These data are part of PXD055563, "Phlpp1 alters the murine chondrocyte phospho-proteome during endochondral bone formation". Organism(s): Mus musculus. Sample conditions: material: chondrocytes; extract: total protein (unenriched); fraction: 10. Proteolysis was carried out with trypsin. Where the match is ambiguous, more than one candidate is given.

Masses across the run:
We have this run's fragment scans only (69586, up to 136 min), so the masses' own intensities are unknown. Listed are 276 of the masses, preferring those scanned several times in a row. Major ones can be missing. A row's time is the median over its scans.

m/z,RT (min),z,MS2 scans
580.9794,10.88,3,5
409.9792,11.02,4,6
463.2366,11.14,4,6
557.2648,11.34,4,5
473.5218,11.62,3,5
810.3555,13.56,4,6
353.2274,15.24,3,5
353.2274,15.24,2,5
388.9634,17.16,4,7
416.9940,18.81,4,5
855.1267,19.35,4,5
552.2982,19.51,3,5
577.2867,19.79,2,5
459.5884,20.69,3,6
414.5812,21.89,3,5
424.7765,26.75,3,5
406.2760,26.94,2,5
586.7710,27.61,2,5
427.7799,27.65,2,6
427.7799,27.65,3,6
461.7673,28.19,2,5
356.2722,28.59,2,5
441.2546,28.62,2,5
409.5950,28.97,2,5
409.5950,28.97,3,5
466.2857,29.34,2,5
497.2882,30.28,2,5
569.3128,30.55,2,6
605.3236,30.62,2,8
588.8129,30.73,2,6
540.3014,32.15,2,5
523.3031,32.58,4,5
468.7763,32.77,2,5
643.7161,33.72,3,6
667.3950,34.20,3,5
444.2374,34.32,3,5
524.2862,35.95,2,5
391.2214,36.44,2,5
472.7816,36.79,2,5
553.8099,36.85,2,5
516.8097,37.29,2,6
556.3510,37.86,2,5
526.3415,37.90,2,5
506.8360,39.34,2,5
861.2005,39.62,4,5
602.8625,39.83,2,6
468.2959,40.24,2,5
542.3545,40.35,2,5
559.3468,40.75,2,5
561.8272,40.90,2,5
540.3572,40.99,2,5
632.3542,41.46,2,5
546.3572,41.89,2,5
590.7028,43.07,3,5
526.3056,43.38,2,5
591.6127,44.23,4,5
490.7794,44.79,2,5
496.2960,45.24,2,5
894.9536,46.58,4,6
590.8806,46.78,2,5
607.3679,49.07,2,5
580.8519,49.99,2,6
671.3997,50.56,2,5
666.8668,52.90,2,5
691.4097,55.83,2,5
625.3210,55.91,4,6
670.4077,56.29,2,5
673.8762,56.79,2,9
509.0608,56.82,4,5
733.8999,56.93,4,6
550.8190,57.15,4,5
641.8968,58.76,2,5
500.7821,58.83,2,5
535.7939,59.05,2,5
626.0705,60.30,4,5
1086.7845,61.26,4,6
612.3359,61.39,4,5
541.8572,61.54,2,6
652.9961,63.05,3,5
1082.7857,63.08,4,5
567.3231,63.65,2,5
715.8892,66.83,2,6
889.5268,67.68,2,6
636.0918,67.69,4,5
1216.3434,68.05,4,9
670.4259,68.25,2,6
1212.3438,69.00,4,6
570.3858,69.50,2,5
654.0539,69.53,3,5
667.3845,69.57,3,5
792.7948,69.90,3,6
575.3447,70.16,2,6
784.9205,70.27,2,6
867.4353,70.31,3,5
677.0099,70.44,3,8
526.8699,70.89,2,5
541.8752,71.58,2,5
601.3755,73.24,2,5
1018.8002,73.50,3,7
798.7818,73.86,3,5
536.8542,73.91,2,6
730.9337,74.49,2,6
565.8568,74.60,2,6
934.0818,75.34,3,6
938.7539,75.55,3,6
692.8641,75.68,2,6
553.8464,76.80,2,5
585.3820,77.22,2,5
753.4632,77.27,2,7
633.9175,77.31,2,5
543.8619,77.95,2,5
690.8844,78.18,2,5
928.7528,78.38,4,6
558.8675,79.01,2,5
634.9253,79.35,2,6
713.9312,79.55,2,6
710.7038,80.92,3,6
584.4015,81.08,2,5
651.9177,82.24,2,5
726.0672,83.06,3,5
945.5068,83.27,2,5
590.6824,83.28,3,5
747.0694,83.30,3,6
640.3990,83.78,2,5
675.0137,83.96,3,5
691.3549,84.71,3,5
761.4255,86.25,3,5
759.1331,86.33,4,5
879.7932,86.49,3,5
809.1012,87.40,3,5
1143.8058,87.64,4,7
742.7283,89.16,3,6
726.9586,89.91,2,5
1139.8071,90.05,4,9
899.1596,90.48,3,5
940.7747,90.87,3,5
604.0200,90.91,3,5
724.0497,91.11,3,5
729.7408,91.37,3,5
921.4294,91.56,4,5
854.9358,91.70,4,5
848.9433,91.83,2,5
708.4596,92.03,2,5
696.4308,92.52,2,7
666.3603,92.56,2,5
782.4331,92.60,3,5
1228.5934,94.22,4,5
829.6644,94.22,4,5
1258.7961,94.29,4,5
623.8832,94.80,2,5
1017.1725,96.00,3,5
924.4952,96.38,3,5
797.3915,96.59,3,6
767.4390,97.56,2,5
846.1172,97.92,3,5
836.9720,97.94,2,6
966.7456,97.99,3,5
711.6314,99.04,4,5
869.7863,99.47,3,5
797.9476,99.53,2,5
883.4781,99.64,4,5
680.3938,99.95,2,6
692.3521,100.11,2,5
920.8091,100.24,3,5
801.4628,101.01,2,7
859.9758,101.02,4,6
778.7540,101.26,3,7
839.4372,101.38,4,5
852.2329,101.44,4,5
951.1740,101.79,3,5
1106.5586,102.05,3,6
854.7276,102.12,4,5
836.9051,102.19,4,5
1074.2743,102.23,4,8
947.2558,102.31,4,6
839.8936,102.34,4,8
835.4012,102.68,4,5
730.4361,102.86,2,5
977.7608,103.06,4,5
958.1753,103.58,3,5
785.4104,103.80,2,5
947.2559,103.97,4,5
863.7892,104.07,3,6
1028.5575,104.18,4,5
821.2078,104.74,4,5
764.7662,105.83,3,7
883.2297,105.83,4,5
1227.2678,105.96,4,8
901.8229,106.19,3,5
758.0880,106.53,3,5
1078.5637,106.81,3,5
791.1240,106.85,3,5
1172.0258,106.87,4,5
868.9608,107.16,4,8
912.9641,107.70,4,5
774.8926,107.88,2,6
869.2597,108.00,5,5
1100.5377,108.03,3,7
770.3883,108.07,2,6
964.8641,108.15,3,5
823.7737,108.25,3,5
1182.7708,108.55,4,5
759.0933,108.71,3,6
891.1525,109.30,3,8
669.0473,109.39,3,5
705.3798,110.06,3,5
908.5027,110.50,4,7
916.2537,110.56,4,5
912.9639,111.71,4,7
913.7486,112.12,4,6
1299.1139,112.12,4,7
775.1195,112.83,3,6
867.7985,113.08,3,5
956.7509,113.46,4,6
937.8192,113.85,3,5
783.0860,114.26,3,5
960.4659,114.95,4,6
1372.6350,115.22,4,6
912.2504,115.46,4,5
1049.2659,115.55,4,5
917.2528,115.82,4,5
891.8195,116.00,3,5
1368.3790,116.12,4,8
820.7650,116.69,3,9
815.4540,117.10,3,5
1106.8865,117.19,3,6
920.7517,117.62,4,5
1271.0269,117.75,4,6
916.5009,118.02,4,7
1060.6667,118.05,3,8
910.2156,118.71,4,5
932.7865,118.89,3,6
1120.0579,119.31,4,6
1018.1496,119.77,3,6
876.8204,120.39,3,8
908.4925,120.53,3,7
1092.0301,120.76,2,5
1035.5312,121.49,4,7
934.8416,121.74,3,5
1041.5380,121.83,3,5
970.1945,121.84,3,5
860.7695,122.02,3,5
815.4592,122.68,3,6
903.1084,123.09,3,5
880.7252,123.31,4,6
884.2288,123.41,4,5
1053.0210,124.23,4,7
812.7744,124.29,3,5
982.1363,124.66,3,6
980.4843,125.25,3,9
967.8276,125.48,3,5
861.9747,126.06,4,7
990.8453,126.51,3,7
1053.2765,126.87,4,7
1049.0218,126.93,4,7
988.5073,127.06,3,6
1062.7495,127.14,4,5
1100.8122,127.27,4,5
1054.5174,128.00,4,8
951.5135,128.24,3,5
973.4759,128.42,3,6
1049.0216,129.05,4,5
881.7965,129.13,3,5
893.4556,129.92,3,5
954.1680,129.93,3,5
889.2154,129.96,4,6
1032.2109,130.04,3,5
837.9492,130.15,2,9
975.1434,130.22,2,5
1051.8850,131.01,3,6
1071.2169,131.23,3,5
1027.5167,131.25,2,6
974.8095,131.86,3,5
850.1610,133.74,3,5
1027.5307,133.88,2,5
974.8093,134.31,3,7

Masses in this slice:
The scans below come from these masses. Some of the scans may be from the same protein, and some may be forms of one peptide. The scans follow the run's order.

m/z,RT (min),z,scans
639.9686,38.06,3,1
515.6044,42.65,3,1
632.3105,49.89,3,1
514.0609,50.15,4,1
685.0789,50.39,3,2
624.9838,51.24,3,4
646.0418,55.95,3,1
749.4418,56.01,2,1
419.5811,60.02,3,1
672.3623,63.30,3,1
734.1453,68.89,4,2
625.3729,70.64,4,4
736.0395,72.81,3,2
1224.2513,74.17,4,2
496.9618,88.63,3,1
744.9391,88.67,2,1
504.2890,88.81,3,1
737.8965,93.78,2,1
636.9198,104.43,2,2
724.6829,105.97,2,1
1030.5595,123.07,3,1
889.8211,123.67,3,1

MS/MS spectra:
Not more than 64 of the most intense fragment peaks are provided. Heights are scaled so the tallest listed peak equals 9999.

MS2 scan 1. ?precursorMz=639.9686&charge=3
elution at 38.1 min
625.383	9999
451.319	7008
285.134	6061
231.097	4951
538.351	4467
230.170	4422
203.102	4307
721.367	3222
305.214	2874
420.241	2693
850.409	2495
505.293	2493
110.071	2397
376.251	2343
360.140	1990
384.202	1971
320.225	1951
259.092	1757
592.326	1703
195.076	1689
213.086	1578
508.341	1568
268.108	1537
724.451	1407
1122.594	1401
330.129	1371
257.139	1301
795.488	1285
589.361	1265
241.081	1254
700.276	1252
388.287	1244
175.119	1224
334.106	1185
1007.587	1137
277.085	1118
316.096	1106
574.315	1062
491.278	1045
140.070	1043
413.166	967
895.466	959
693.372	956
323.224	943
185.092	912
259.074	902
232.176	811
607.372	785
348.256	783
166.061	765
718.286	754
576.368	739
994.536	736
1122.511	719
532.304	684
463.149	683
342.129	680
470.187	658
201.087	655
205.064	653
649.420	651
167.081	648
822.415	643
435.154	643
Peptide matches:
#1 TEEATEGM[Oxidation]EEAVSSK[TMTpro] (0.99)
Assignments: 203.102 -> a2, 213.086 -> b2-H2O, 231.097 -> b2, 305.214 -> cleaved tag, 316.096 -> internal-EGM[Oxidation]-H2O, 330.129 -> internal-EEA, 334.106 -> internal-EGM[Oxidation], 342.129 -> b3-H2O, 360.140 -> b3, 413.166 -> b4-H2O, 435.154 -> internal-TEGM[Oxidation], 451.319 -> y1, 463.149 -> internal-EGM[Oxidation]E, 538.351 -> y2, 607.372 -> y3-H2O, 625.383 -> y3, 700.276 -> b7-H2O, 718.286 -> b7, 724.451 -> y4, 795.488 -> y5

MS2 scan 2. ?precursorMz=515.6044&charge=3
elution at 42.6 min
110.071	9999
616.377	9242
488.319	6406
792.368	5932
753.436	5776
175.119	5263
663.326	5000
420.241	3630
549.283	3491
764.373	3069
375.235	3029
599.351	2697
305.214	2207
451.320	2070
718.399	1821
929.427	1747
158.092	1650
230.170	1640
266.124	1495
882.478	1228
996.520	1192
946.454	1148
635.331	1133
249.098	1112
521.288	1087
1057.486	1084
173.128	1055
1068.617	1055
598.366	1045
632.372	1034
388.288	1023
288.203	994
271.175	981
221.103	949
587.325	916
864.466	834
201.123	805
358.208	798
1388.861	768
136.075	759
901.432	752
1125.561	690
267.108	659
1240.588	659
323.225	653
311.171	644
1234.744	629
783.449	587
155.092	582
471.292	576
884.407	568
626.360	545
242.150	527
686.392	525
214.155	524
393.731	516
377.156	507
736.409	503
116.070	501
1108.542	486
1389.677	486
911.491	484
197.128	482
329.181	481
Peptide matches:
#1 [TMTpro]-DENEHQLSLR (0.99)
Assignments: 110.071 -> H immonium, 158.092 -> y1-NH3, 173.128 -> internal-LS-CO, 175.119 -> y1, 201.123 -> internal-LS, 214.155 -> internal-QL-CO, 242.150 -> internal-QL, 249.098 -> internal-EH-H2O, 266.124 -> internal-HQ, 267.108 -> internal-EH, 271.175 -> y2-NH3, 288.203 -> y2, 305.214 -> cleaved tag, 311.171 -> internal-QLS-H2O, 329.181 -> internal-QLS, 358.208 -> y3-NH3, 375.235 -> y3, 420.241 -> b1, 471.292 -> y4-NH3, 488.319 -> y4, 521.288 -> a2, 549.283 -> b2, 598.366 -> y5-H2O, 599.351 -> y5-NH3, 616.377 -> y5, 635.331 -> a3, 663.326 -> b3, 736.409 -> y6-NH3, 753.436 -> y6, 764.373 -> a4, 792.368 -> b4, 864.466 -> y7-H2O, 882.478 -> y7, 901.432 -> a5, 929.427 -> b5, 996.520 -> y8, 1057.486 -> b6, 1108.542 -> y9-NH3, 1125.561 -> y9

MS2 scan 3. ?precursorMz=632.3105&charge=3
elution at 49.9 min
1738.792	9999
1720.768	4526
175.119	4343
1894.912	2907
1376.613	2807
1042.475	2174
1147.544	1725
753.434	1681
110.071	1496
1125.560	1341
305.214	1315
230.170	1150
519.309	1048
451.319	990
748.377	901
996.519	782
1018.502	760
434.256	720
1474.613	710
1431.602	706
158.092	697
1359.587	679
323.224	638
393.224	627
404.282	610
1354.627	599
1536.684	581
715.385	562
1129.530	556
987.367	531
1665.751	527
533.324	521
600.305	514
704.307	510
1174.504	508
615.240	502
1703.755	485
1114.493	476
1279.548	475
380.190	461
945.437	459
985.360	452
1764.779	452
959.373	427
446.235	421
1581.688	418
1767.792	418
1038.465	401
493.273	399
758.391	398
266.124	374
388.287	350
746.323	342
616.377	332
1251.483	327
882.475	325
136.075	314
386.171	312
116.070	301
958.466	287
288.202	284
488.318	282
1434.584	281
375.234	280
Against scan 2, this peptide measures about 350.12 Da heavier. Shared peaks include that scan's y1, y2, y3, y4, y5, y6, y7 and y8. Shifted by that mass: scan 2's b5 to 1279.548 (b8 here).
Peptide matches:
#1 [TMTpro]-VDNDENEHQLSLR with a sodium ion in place of a proton (+21.982 Da) (unlocalised) (0.90)
Assignments: 110.071 -> H immonium, 158.092 -> y1-NH3, 175.119 -> y1, 288.202 -> y2, 305.214 -> cleaved tag, 375.234 -> y3, 404.282 -> b1, 488.318 -> y4, 519.309 -> b2, 616.377 -> y5, 704.307 -> b9(2+), 746.323 -> y12(2+), 748.377 -> b4, 753.434 -> y6, 882.475 -> y7, 996.519 -> y8, 1129.530 -> y9-H2O, 1147.544 -> y9, 1279.548 -> b8, 1359.587 -> y11-NH3, 1376.613 -> y11, 1474.613 -> y12-NH3, 1894.912 -> parent

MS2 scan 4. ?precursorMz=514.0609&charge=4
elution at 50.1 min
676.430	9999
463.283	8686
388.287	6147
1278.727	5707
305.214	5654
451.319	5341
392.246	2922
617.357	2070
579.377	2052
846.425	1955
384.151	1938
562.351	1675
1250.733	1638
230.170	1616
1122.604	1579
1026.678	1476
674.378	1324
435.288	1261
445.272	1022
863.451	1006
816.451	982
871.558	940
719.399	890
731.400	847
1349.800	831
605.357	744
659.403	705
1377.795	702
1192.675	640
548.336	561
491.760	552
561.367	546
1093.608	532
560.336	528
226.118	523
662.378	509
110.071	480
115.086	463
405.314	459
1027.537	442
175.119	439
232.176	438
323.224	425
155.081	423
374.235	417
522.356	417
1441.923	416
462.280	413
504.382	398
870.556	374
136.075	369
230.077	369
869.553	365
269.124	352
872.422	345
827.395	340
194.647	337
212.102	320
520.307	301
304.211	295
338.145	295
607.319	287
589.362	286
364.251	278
Peptide matches:
#1 [TMTpro]-SAPGGGN[Deamidated]K[TMTpro]VPQK[TMTpro] (0.99)
Assignments: 155.081 -> internal-PG, 212.102 -> internal-PGG, 226.118 -> internal-PQ, 230.077 -> internal-GGN[Deamidated], 269.124 -> internal-PGGG, 305.214 -> cleaved tag, 364.251 -> a1, 384.151 -> internal-PGGGN[Deamidated], 392.246 -> b1, 435.288 -> a2, 445.272 -> b2-H2O, 451.319 -> y1, 463.283 -> b2, 548.336 -> internal-N[Deamidated]K[TMTpro], 560.336 -> b3, 561.367 -> y2-H2O, 562.351 -> y2-NH3, 579.377 -> y2, 589.362 -> a4, 605.357 -> internal-GN[Deamidated]K[TMTpro], 617.357 -> b4, 659.403 -> y3-NH3, 662.378 -> internal-GGN[Deamidated]K[TMTpro], 674.378 -> b5, 676.430 -> y3, 731.400 -> b6, 816.451 -> internal-PGGGN[Deamidated]K[TMTpro], 846.425 -> b7, 1250.733 -> a8, 1278.727 -> b8, 1349.800 -> a9, 1377.795 -> b9

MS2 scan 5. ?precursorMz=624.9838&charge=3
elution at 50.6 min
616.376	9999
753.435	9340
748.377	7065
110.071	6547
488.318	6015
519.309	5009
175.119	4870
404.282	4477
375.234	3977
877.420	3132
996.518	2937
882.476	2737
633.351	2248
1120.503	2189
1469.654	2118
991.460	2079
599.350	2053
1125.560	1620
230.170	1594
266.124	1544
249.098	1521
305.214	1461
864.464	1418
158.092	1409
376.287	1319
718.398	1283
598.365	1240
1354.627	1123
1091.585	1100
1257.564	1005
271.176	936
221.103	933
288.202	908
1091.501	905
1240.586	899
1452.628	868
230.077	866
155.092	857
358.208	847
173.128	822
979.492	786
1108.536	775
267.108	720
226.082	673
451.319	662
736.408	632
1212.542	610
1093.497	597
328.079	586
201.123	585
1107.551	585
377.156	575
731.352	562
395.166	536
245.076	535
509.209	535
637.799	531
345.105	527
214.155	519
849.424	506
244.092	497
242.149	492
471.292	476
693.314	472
Against scan 3, this peptide measures about 21.98 Da lighter. The peaks in common include that scan's y1, y2, y3, y4, y5, y6, y7 and y8. Moved by the same mass, divided by the ion's charge: that scan's b8 to 1257.564, b9(2+) to 693.314, y9 to 1125.560, y11 to 1354.627.
Peptide matches:
#1 [TMTpro]-VDNDENEHQLSLR (0.99)
Assignments: 110.071 -> H immonium, 158.092 -> y1-NH3, 173.128 -> internal-LS-CO, 175.119 -> y1, 201.123 -> internal-LS, 214.155 -> internal-QL-CO, 226.082 -> internal-EN-H2O, 230.077 -> internal-DN, 242.149 -> internal-QL, 244.092 -> internal-EN, 245.076 -> internal-DE, 249.098 -> internal-EH-H2O, 266.124 -> internal-HQ, 267.108 -> internal-EH, 271.176 -> y2-NH3, 288.202 -> y2, 305.214 -> cleaved tag, 345.105 -> internal-DND, 358.208 -> y3-NH3, 375.234 -> y3, 376.287 -> a1, 377.156 -> internal-EHQ-H2O, 395.166 -> internal-EHQ, 404.282 -> b1, 471.292 -> y4-NH3, 488.318 -> y4, 509.209 -> internal-NEHQ, 519.309 -> b2, 598.365 -> y5-H2O, 599.350 -> y5-NH3, 616.376 -> y5, 633.351 -> b3, 693.314 -> b9(2+), 731.352 -> b4-NH3, 736.408 -> y6-NH3, 748.377 -> b4, 753.435 -> y6, 849.424 -> a5, 864.464 -> y7-H2O, 877.420 -> b5, 882.476 -> y7, 979.492 -> y8-NH3, 991.460 -> b6, 996.518 -> y8, 1107.551 -> y9-H2O, 1108.536 -> y9-NH3, 1120.503 -> b7, 1125.560 -> y9, 1240.586 -> y10, 1257.564 -> b8, 1354.627 -> y11, 1452.628 -> y12-NH3, 1469.654 -> y12

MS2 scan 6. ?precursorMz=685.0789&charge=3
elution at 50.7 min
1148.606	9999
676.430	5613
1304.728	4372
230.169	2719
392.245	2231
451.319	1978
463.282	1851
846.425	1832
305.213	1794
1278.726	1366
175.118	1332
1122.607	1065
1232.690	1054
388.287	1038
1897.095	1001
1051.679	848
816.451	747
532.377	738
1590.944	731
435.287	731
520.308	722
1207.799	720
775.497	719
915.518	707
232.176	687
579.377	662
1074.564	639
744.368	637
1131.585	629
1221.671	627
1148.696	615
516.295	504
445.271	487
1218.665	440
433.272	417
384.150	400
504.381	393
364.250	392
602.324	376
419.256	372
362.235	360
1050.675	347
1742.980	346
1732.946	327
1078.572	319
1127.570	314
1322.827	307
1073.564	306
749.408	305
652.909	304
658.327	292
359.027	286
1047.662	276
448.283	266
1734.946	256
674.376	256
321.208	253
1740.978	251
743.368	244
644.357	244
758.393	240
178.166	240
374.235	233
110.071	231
The same neutral mass as scan 4, at another charge. Shared peaks include scan 4's b1, b2, b5, b7, b8, y1, y2 and y3.
Peptide matches:
#1 [TMTpro]-SAPGGGN[Deamidated]K[TMTpro]VPQK[TMTpro] (0.99)
Assignments: 305.213 -> cleaved tag, 364.250 -> a1, 384.150 -> internal-PGGGN[Deamidated], 392.245 -> b1, 435.287 -> a2, 445.271 -> b2-H2O, 451.319 -> y1, 463.282 -> b2, 579.377 -> y2, 674.376 -> b5, 676.430 -> y3, 775.497 -> y4, 816.451 -> internal-PGGGN[Deamidated]K[TMTpro], 846.425 -> b7, 1207.799 -> y5, 1278.726 -> b8, 1322.827 -> y6, 1590.944 -> y10

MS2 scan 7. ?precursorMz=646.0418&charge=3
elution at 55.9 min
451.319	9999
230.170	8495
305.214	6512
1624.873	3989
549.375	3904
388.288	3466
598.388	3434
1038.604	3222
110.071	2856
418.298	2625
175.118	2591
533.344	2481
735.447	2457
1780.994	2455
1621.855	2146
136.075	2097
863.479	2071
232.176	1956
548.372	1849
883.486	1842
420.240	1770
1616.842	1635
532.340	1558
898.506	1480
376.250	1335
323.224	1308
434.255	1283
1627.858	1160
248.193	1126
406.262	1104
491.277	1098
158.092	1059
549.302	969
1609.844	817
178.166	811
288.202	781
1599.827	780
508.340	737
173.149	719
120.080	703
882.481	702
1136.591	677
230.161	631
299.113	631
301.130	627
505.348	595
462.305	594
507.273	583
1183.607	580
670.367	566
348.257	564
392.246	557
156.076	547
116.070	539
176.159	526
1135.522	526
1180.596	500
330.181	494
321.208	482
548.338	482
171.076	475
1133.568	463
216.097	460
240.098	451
Peptide matches:
#1 [TMTpro]-ADK[TMTpro]DYHFK[TMTpro] (0.99)
Assignments: 110.071 -> H immonium, 120.080 -> F immonium, 136.075 -> Y immonium, 305.214 -> cleaved tag, 348.257 -> a1, 376.250 -> b1, 451.319 -> y1, 491.277 -> b2, 507.273 -> y5(2+), 598.388 -> y2, 735.447 -> y3, 898.506 -> y4, 1038.604 -> b4

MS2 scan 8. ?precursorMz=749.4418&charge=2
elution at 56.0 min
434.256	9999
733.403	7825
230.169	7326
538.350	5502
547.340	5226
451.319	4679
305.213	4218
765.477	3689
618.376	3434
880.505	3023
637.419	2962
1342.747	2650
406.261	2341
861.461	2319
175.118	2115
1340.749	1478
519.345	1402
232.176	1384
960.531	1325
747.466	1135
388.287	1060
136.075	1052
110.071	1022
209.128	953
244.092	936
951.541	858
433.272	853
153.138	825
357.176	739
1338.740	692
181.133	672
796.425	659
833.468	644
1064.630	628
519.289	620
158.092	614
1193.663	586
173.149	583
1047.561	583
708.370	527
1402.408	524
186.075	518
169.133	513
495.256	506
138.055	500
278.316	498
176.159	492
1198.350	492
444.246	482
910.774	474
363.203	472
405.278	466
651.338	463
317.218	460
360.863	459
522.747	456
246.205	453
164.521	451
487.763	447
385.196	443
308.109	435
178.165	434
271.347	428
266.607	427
Peptide matches:
#1 [TMTpro]-ELAN[Deamidated]QVSK[TMTpro] (0.99)
Assignments: 244.092 -> internal-N[Deamidated]Q, 305.213 -> cleaved tag, 406.261 -> a1, 434.256 -> b1, 451.319 -> y1, 519.345 -> a2, 538.350 -> y2, 547.340 -> b2, 618.376 -> b3, 637.419 -> y3, 733.403 -> b4, 747.466 -> y4-H2O, 765.477 -> y4, 833.468 -> a5, 861.461 -> b5, 880.505 -> y5, 951.541 -> y6, 960.531 -> b6, 1047.561 -> b7, 1064.630 -> y7

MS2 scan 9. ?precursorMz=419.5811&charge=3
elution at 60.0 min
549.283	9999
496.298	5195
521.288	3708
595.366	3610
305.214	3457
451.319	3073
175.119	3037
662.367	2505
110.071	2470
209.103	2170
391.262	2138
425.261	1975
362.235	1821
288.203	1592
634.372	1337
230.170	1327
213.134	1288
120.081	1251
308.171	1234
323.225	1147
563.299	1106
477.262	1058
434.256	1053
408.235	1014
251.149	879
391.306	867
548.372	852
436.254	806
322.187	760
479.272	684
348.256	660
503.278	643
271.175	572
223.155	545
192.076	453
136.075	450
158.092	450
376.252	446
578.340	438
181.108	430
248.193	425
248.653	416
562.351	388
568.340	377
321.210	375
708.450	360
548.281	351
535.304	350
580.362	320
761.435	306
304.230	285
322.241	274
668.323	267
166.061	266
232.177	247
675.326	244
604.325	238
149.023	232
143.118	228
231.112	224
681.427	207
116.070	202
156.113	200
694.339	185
Peptide matches:
#1 [TMTpro]-DEIVAHLR (0.99)
Assignments: 110.071 -> H immonium, 158.092 -> y1-NH3, 175.119 -> y1, 181.108 -> internal-AH-CO, 209.103 -> internal-AH, 213.134 -> y3(2+), 223.155 -> internal-HL-CO, 248.653 -> y4(2+), 251.149 -> internal-HL, 271.175 -> y2-NH3, 288.203 -> y2, 305.214 -> cleaved tag, 308.171 -> internal-VAH, 322.187 -> internal-AHL, 408.235 -> y3-NH3, 425.261 -> y3, 479.272 -> y4-NH3, 496.298 -> y4, 521.288 -> a2, 549.283 -> b2, 578.340 -> y5-NH3, 595.366 -> y5, 634.372 -> a3, 662.367 -> b3, 708.450 -> y6, 761.435 -> b4

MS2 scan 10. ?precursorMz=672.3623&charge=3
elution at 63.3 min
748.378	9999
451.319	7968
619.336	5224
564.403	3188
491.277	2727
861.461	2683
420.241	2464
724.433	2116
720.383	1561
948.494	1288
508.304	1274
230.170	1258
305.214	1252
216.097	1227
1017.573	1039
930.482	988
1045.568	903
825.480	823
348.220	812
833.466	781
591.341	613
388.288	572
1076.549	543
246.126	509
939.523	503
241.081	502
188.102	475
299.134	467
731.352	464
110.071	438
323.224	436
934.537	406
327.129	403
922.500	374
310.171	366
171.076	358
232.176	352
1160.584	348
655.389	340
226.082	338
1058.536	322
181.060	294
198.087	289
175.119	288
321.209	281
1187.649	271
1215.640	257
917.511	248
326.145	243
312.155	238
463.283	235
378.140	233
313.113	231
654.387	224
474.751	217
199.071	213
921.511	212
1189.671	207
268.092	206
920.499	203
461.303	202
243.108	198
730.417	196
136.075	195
Peptide matches:
#1 [TMTpro]-DAQELSQNTC[Carbamidomethyl]IK[TMTpro] (0.99)
Assignments: 188.102 -> internal-SQ-CO, 198.087 -> internal-SQ-H2O, 216.097 -> internal-SQ, 243.108 -> internal-QN, 305.214 -> cleaved tag, 420.241 -> b1, 451.319 -> y1, 463.283 -> a2, 491.277 -> b2, 564.403 -> y2, 591.341 -> a3, 619.336 -> b3, 720.383 -> a4, 724.433 -> y3, 731.352 -> b4-NH3, 748.378 -> b4, 825.480 -> y4, 833.466 -> a5, 861.461 -> b5, 920.499 -> a6, 921.511 -> y5-H2O, 922.500 -> y5-NH3, 930.482 -> b6-H2O, 939.523 -> y5, 948.494 -> b6, 1058.536 -> b7-H2O, 1076.549 -> b7

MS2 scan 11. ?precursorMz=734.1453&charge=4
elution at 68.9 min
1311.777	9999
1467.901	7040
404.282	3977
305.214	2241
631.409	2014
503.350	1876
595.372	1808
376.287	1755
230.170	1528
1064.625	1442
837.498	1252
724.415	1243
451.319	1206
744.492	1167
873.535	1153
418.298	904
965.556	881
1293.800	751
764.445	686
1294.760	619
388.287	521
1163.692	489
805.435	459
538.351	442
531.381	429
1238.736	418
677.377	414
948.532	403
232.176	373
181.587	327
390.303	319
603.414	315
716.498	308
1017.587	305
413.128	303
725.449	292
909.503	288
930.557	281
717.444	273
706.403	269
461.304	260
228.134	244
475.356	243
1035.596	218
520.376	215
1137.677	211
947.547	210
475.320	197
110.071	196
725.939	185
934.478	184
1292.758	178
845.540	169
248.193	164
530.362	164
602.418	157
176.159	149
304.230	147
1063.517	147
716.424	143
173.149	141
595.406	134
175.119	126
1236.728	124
Peptide matches:
#1 [TMTpro]-LGSDGAEESM[Oxidation]ETLPK[TMTpro]PSEK[TMTpro] (0.90)
Assignments: 305.214 -> cleaved tag, 390.303 -> a1, 418.298 -> b1, 451.319 -> y1, 475.320 -> b2, 677.377 -> b4, 764.445 -> y4, 805.435 -> b6, 934.478 -> b7, 1063.517 -> b8, 1293.800 -> y6
Probably mixed in: [TMTpro]-VVQLEGSK[TMTpro]/2 at m/z 734.45, with 503.350 -> b2, 538.351 -> y2, 595.372 -> y3, 631.409 -> b3, 724.415 -> y4, 744.492 -> b4, 837.498 -> y5, 873.535 -> b5, 930.557 -> b6, 965.556 -> y6, 1017.587 -> b7, 1064.625 -> y7

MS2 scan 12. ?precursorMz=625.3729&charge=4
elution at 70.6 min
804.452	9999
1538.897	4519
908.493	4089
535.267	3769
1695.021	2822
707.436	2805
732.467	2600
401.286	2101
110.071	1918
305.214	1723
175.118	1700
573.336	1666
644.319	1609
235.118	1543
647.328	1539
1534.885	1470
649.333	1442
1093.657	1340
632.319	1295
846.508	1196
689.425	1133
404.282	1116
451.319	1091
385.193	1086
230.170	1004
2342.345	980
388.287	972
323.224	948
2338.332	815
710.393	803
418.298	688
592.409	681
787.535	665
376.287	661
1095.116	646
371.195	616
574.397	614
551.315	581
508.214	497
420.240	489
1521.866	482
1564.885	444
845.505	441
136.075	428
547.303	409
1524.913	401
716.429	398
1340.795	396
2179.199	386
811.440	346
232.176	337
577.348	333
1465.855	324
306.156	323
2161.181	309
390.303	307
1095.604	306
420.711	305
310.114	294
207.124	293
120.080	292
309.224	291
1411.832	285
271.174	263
Peptide matches:
#1 [TMTpro]-LRDN[Deamidated]GLLAK[TMTpro]PTHGDIIR (0.99)
Assignments: 110.071 -> H immonium, 175.118 -> y1, 271.174 -> y2-NH3, 305.214 -> cleaved tag, 310.114 -> internal-HGD, 390.303 -> a1, 401.286 -> y3, 418.298 -> b1, 508.214 -> internal-PTHGD, 573.336 -> y5, 574.397 -> b2, 689.425 -> b3, 710.393 -> y6, 804.452 -> b4, 811.440 -> y7, 908.493 -> y8, 1340.795 -> y9, 1411.832 -> y10, 1524.913 -> y11, 1695.021 -> y13

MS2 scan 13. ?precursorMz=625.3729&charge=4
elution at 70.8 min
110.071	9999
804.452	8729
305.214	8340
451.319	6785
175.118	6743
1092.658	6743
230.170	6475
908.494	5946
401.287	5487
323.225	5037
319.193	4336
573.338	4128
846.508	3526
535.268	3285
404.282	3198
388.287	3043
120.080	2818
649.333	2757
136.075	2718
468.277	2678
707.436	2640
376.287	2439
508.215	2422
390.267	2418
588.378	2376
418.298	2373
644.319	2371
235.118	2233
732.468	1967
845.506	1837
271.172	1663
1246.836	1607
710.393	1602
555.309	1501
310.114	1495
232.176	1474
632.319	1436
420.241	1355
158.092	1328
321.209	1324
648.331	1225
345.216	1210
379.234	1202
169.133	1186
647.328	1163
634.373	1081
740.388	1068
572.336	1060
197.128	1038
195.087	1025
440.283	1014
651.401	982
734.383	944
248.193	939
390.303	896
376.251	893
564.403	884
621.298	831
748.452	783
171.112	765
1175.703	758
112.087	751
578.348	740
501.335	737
The same precursor as scan 12 and at about the same time. The peaks in common include scan 12's b1, b4, y1, y3, y5, y6 and y8.
Peptide matches:
#1 [TMTpro]-LRDN[Deamidated]GLLAK[TMTpro]PTHGDIIR (0.80)
Assignments: 110.071 -> H immonium, 112.087 -> R-NH3 immonium, 158.092 -> y1-NH3, 175.118 -> y1, 271.172 -> y2-NH3, 305.214 -> cleaved tag, 310.114 -> internal-HGD, 345.216 -> b3(2+), 390.303 -> a1, 401.287 -> y3, 418.298 -> b1, 508.215 -> internal-PTHGD, 573.338 -> y5, 621.298 -> internal-PTHGDI, 710.393 -> y6, 804.452 -> b4, 908.494 -> y8

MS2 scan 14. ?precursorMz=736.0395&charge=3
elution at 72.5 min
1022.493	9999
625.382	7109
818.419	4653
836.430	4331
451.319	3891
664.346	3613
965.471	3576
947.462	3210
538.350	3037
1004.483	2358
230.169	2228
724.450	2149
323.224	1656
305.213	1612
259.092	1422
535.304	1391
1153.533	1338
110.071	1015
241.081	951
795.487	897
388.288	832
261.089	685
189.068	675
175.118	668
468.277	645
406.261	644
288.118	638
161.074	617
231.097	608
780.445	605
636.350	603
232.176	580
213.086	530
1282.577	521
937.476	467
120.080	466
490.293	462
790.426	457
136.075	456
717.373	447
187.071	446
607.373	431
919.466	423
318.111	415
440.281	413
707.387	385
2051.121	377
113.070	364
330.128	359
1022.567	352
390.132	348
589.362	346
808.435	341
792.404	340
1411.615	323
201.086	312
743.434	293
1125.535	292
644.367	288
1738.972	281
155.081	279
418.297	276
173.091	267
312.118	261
Against scan 1, this peptide measures about 288.21 Da heavier. Recurring here: that scan's y1, y2, y3, y4 and y5.
Peptide matches:
#1 [TMTpro]-TEEATEGMEEAVSSK[TMTpro] (0.99)
Assignments: 155.081 -> internal-AT-H2O, 161.074 -> internal-GM-CO, 173.091 -> internal-AT, 187.071 -> internal-EG, 189.068 -> internal-GM, 201.086 -> internal-EA, 213.086 -> internal-TE-H2O, 231.097 -> internal-TE, 241.081 -> internal-EE-H2O, 259.092 -> internal-EE, 261.089 -> internal-ME, 288.118 -> internal-TEG, 305.213 -> cleaved tag, 312.118 -> internal-EEA-H2O, 318.111 -> internal-EGM, 330.128 -> internal-EEA, 390.132 -> internal-MEE, 406.261 -> b1, 451.319 -> y1, 535.304 -> b2, 538.350 -> y2, 607.373 -> y3-H2O, 625.382 -> y3, 636.350 -> a3, 664.346 -> b3, 717.373 -> b4-H2O, 724.450 -> y4, 795.487 -> y5, 808.435 -> a5, 818.419 -> b5-H2O, 836.430 -> b5, 937.476 -> a6, 947.462 -> b6-H2O, 965.471 -> b6, 1004.483 -> b7-H2O, 1022.493 -> b7, 1125.535 -> a8, 1153.533 -> b8, 1282.577 -> b9, 1411.615 -> b10

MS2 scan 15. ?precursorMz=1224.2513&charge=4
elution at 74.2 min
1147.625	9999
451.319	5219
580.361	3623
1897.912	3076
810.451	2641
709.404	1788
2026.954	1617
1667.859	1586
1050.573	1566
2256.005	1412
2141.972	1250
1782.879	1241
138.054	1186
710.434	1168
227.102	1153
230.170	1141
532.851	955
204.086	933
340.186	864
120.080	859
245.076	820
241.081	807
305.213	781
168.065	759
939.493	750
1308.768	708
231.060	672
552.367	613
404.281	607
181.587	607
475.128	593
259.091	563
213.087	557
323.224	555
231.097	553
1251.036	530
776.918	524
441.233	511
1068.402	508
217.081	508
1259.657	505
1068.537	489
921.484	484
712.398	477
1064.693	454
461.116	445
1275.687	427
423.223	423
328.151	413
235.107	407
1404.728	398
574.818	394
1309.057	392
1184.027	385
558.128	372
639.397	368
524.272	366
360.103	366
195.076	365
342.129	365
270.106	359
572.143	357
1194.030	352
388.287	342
Peptide matches:
#1 [TMTpro]-VK[TMTpro]LDEDDEDDDEDDEDDEDDDDDDFDEEETEEK[TMTpro] (0.99)
Assignments: 120.080 -> F immonium, 213.087 -> internal-ET-H2O, 217.081 -> internal-DE-CO, 231.060 -> internal-DD, 231.097 -> internal-ET, 241.081 -> internal-EE-H2O, 245.076 -> internal-DE, 259.091 -> internal-EE, 305.213 -> cleaved tag, 360.103 -> internal-DED, 404.281 -> b1, 451.319 -> y1, 461.116 -> internal-DDDD, 475.128 -> internal-DEDD, 532.851 -> b4(2+), 580.361 -> y2, 709.404 -> y3, 712.398 -> b7(2+), 776.918 -> b8(2+), 810.451 -> y4, 921.484 -> y5-H2O, 939.493 -> y5, 1064.693 -> b4, 1068.537 -> y6, 1251.036 -> b16(2+), 1308.768 -> b6, 1667.859 -> b9, 1782.879 -> b10, 1897.912 -> b11, 2026.954 -> b12, 2141.972 -> b13

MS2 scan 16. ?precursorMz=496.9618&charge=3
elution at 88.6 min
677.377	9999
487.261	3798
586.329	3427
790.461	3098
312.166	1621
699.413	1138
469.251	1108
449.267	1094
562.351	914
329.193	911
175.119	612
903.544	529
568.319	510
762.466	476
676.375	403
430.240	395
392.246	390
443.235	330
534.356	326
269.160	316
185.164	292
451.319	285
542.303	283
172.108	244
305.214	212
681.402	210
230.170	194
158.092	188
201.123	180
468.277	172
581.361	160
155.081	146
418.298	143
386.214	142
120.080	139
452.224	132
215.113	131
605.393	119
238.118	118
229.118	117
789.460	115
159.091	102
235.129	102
Peptide matches:
#1 [TMTpro]-SGIDILVGTPGR (0.99)
Assignments: 155.081 -> internal-PG, 158.092 -> y1-NH3, 175.119 -> y1, 201.123 -> internal-ID-CO, 215.113 -> y2-NH3, 229.118 -> internal-ID, 235.129 -> y5-H2O(2+), 305.214 -> cleaved tag, 312.166 -> y3-NH3, 329.193 -> y3, 392.246 -> b1, 430.240 -> y4, 449.267 -> b2, 469.251 -> y5-H2O, 487.261 -> y5, 534.356 -> a3, 562.351 -> b3, 568.319 -> y6-H2O, 586.329 -> y6, 677.377 -> b4, 681.402 -> y7-H2O, 699.413 -> y7, 762.466 -> a5, 790.461 -> b5, 903.544 -> b6

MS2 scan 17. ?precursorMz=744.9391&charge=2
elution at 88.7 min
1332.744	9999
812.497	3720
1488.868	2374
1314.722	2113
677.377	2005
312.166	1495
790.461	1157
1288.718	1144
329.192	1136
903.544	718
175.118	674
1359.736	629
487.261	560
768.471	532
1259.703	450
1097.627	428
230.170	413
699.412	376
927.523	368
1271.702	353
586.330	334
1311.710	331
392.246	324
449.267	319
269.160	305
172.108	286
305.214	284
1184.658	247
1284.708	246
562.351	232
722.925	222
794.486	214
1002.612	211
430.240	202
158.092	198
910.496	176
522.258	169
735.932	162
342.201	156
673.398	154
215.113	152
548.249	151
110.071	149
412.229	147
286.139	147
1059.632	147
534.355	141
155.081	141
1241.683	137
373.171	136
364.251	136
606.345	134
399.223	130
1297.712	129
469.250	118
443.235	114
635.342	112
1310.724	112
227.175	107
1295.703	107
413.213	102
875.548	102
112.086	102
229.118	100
The same neutral mass as scan 16, at another charge and at about the same time. The peaks in common include scan 16's b5, b6, y1, y3, y4, y5, y6 and y7.
Peptide matches:
#1 [TMTpro]-SGIDILVGTPGR (0.99)
Assignments: 112.086 -> R-NH3 immonium, 155.081 -> internal-PG, 158.092 -> y1-NH3, 175.118 -> y1, 215.113 -> y2-NH3, 227.175 -> internal-IL, 229.118 -> internal-ID, 286.139 -> internal-GID, 305.214 -> cleaved tag, 312.166 -> y3-NH3, 329.192 -> y3, 342.201 -> internal-IDI, 364.251 -> a1, 392.246 -> b1, 399.223 -> internal-GIDI, 412.229 -> y4-H2O, 413.213 -> y4-NH3, 430.240 -> y4, 449.267 -> b2, 469.250 -> y5-H2O, 487.261 -> y5, 534.355 -> a3, 562.351 -> b3, 586.330 -> y6, 677.377 -> b4, 699.412 -> y7, 735.932 -> parent-H2O(2+), 790.461 -> b5, 794.486 -> y8-H2O, 812.497 -> y8, 875.548 -> a6, 903.544 -> b6, 910.496 -> y9-NH3, 927.523 -> y9, 1002.612 -> b7, 1059.632 -> b8, 1097.627 -> y11, 1488.868 -> parent

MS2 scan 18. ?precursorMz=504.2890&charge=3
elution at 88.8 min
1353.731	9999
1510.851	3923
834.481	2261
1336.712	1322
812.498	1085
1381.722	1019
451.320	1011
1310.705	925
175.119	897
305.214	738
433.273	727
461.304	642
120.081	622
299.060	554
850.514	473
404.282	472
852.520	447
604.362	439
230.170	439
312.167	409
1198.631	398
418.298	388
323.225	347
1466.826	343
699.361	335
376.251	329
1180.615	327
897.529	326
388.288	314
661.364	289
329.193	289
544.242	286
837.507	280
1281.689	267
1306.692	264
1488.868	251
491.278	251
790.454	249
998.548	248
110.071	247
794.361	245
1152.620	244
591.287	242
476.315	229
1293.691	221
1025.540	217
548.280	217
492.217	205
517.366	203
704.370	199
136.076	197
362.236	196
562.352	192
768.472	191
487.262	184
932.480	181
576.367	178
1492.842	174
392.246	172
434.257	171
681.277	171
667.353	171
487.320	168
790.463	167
Peptide matches:
#1 [TMTpro]-SGIDILVGTPGR with a sodium ion in place of a proton (+21.982 Da); the site is not settled (0.40)
Assignments: 175.119 -> y1, 305.214 -> cleaved tag, 312.167 -> y3-NH3, 329.193 -> y3, 392.246 -> b1, 487.262 -> y5, 562.352 -> b3, 699.361 -> b4, 812.498 -> y8, 932.480 -> y9-NH3, 1510.851 -> parent

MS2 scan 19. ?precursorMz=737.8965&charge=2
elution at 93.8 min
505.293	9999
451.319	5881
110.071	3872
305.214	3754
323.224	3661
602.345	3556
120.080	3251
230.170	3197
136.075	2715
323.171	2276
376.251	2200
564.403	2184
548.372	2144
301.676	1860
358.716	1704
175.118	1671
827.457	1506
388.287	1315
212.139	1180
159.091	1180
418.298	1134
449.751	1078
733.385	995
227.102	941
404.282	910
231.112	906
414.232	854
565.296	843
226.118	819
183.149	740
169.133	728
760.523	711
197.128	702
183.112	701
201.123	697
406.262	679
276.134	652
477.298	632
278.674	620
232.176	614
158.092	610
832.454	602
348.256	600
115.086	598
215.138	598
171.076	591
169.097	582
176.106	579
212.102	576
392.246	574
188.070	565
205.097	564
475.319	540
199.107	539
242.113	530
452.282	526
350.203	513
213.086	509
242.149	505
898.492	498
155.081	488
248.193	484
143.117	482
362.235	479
Peptide matches: no confident match

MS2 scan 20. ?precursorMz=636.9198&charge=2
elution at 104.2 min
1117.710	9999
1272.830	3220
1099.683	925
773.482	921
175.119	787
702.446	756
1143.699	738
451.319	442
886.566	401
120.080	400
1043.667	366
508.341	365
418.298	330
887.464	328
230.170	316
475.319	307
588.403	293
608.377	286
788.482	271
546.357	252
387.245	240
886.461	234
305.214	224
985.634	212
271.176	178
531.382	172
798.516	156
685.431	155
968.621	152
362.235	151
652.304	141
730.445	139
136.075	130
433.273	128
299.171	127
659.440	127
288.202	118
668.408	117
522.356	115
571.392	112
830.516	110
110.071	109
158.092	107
Peptide matches:
#1 [TMTpro]-GLLNAIVIR (0.99)
Assignments: 158.092 -> y1-NH3, 175.119 -> y1, 271.176 -> y2-NH3, 288.202 -> y2, 305.214 -> cleaved tag, 362.235 -> b1, 475.319 -> b2, 571.392 -> y5, 588.403 -> b3, 668.408 -> y6-NH3, 685.431 -> y6, 702.446 -> b4, 773.482 -> b5, 798.516 -> y7, 886.566 -> b6, 985.634 -> b7, 1272.830 -> parent

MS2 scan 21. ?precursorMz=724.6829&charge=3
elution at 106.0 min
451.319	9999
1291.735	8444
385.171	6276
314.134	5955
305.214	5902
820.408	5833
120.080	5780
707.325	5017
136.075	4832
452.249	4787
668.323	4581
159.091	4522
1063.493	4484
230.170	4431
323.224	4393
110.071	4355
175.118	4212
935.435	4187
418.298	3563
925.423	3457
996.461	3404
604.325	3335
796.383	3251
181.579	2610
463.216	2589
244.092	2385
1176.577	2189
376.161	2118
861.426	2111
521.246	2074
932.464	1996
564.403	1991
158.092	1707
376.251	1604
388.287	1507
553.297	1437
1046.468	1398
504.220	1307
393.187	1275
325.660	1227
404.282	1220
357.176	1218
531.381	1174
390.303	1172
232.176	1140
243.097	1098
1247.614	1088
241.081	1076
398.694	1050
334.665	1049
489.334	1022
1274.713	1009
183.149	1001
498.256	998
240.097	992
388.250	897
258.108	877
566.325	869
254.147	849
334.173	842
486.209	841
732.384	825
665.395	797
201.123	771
Peptide matches:
#1 [TMTpro]-M[Oxidation]TDQEAIQDLWQW[Dioxidation]R (0.90)
Assignments: 158.092 -> y1-NH3, 159.091 -> W immonium, 175.118 -> y1, 305.214 -> cleaved tag, 357.176 -> internal-IQD, 376.161 -> y2-NH3, 393.187 -> y2, 452.249 -> b1, 504.220 -> y3-NH3, 521.246 -> y3, 553.297 -> b2, 604.325 -> b3-CH4SO, 668.323 -> b3, 707.325 -> y4, 732.384 -> b4-CH4SO, 796.383 -> b4, 820.408 -> y5, 861.426 -> b5-CH4SO, 925.423 -> b5, 932.464 -> b6-CH4SO, 935.435 -> y6, 996.461 -> b6, 1046.468 -> y7-NH3, 1063.493 -> y7, 1176.577 -> y8, 1247.614 -> y9

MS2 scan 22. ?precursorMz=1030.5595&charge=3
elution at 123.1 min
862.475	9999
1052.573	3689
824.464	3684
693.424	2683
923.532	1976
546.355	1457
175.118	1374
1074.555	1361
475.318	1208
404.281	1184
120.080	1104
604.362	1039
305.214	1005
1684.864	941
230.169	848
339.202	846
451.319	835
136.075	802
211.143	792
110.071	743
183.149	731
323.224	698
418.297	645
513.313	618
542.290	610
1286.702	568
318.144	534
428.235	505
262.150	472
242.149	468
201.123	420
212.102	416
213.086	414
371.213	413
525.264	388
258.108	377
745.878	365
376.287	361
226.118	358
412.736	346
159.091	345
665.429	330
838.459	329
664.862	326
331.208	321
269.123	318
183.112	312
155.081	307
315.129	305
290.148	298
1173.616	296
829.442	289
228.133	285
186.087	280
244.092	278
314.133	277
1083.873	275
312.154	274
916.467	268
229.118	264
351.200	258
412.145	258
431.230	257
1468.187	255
Peptide matches:
#1 [TMTpro]-VAAFMVEPIQGEAGVIVPDPGYLTGVR (0.99)
Assignments: 120.080 -> F immonium, 136.075 -> Y immonium, 155.081 -> internal-PG, 175.118 -> y1, 183.149 -> internal-PI-CO, 186.087 -> internal-QG, 201.123 -> internal-VE-CO, 211.143 -> internal-PI, 213.086 -> internal-PD, 228.133 -> internal-AGV, 229.118 -> internal-VE, 242.149 -> internal-IQ, 258.108 -> internal-GEA, 290.148 -> internal-AAF, 305.214 -> cleaved tag, 312.154 -> internal-VPD, 315.129 -> internal-QGE, 318.144 -> internal-PGY, 331.208 -> y3, 339.202 -> internal-PIQ, 376.287 -> a1, 404.281 -> b1, 431.230 -> internal-PGYL, 475.318 -> b2, 525.264 -> internal-PIQGE, 546.355 -> b3, 665.429 -> a4, 693.424 -> b4, 824.464 -> b5, 862.475 -> y8, 923.532 -> b6, 1052.573 -> b7, 1074.555 -> y10, 1173.616 -> y11, 1286.702 -> y12

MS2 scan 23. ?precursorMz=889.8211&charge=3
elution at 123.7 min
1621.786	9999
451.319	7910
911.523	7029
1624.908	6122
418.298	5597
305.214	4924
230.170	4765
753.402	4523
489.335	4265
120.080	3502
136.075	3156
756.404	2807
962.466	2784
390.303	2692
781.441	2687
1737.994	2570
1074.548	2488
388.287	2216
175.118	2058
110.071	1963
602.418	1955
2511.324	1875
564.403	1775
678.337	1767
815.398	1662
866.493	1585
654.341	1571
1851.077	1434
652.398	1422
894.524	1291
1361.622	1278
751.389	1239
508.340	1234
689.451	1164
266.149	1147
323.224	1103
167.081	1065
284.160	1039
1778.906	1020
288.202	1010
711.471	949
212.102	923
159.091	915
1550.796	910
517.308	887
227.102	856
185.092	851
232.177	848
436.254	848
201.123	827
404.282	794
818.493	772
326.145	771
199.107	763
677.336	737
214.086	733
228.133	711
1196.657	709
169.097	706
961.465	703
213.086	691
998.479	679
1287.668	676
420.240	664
Peptide matches:
#1 [TMTpro]-LAYELYTEALGIDPNNIK[TMTpro] and a sodium ion in place of a proton (+21.982 Da), position not fixed by the fragments (0.90)
Assignments: 136.075 -> Y immonium, 305.214 -> cleaved tag, 326.145 -> internal-PNN, 390.303 -> a1, 418.298 -> b1, 451.319 -> y1, 489.335 -> b2, 564.403 -> y2, 652.398 -> b3, 781.441 -> b4, 894.524 -> b5, 1196.657 -> y8, 1287.668 -> b8, 1778.906 -> b13

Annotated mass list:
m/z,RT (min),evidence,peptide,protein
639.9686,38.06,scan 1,TEEATEGM[Oxidation]EEAVSSK[TMTpro],Ddx21
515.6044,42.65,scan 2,[TMTpro]-DENEHQLSLR,Npm1
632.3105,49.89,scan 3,"[TMTpro]-VDNDENEHQLSLR plus a sodium ion in place of a proton (+21.982 Da), site not determined",Npm1
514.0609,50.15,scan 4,[TMTpro]-SAPGGGN[Deamidated]K[TMTpro]VPQK[TMTpro],Npm1
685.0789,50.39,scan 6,[TMTpro]-SAPGGGN[Deamidated]K[TMTpro]VPQK[TMTpro],Npm1
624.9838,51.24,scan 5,[TMTpro]-VDNDENEHQLSLR,Npm1
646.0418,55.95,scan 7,[TMTpro]-ADK[TMTpro]DYHFK[TMTpro],Npm1
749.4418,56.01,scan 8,[TMTpro]-ELAN[Deamidated]QVSK[TMTpro],Ddx21
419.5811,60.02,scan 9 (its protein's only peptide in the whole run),[TMTpro]-DEIVAHLR,Ndufaf1 (rests on one peptide)
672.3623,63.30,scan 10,[TMTpro]-DAQELSQNTC[Carbamidomethyl]IK[TMTpro],Ddx21
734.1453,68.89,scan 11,[TMTpro]-LGSDGAEESM[Oxidation]ETLPK[TMTpro]PSEK[TMTpro],Ddx21
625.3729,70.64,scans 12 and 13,[TMTpro]-LRDN[Deamidated]GLLAK[TMTpro]PTHGDIIR,Oat
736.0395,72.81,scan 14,[TMTpro]-TEEATEGMEEAVSSK[TMTpro],Ddx21
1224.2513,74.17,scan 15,[TMTpro]-VK[TMTpro]LDEDDEDDDEDDEDDEDDDDDDFDEEETEEK[TMTpro],Npm1
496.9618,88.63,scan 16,[TMTpro]-SGIDILVGTPGR,Ddx21
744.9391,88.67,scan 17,[TMTpro]-SGIDILVGTPGR,Ddx21
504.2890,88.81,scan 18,[TMTpro]-SGIDILVGTPGR + a sodium ion in place of a proton (+21.982 Da) (site open) (only a guess),"Ddx21, if the peptide is right"
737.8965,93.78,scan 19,unassigned,-
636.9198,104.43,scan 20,[TMTpro]-GLLNAIVIR,Oat
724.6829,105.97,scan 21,[TMTpro]-M[Oxidation]TDQEAIQDLWQW[Dioxidation]R,Npm1
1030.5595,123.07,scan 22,[TMTpro]-VAAFMVEPIQGEAGVIVPDPGYLTGVR,Oat
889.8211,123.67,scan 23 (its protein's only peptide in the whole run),"[TMTpro]-LAYELYTEALGIDPNNIK[TMTpro] plus a sodium ion in place of a proton (+21.982 Da), site not determined",Dnajc7 (rests on one peptide)

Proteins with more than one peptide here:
- Scans 1, 8, 10, 11, 14, 16 and 17: 5 peptides of Nucleolar RNA helicase 2 (Ddx21, Q9JIK5). These scans cover residues 11-29, 40-54, 343-350, 379-390 and 522-533 of its 851 residues. Scan 18 may belong here too.
- Scans 2, 3, 4, 5, 6, 7, 15 and 21: 6 peptides of Nucleophosmin (Npm1, Q61937). These scans cover residues 25-45, 143-154, 156-188 and 276-289 of its 292 residues.
- Scans 12, 20 and 22: 3 peptides of Ornithine aminotransferase, mitochondrial (Oat, P29758). These scans cover residues 224-250, 375-383 and 397-413 of its 439 residues. Scan 13 may belong here too.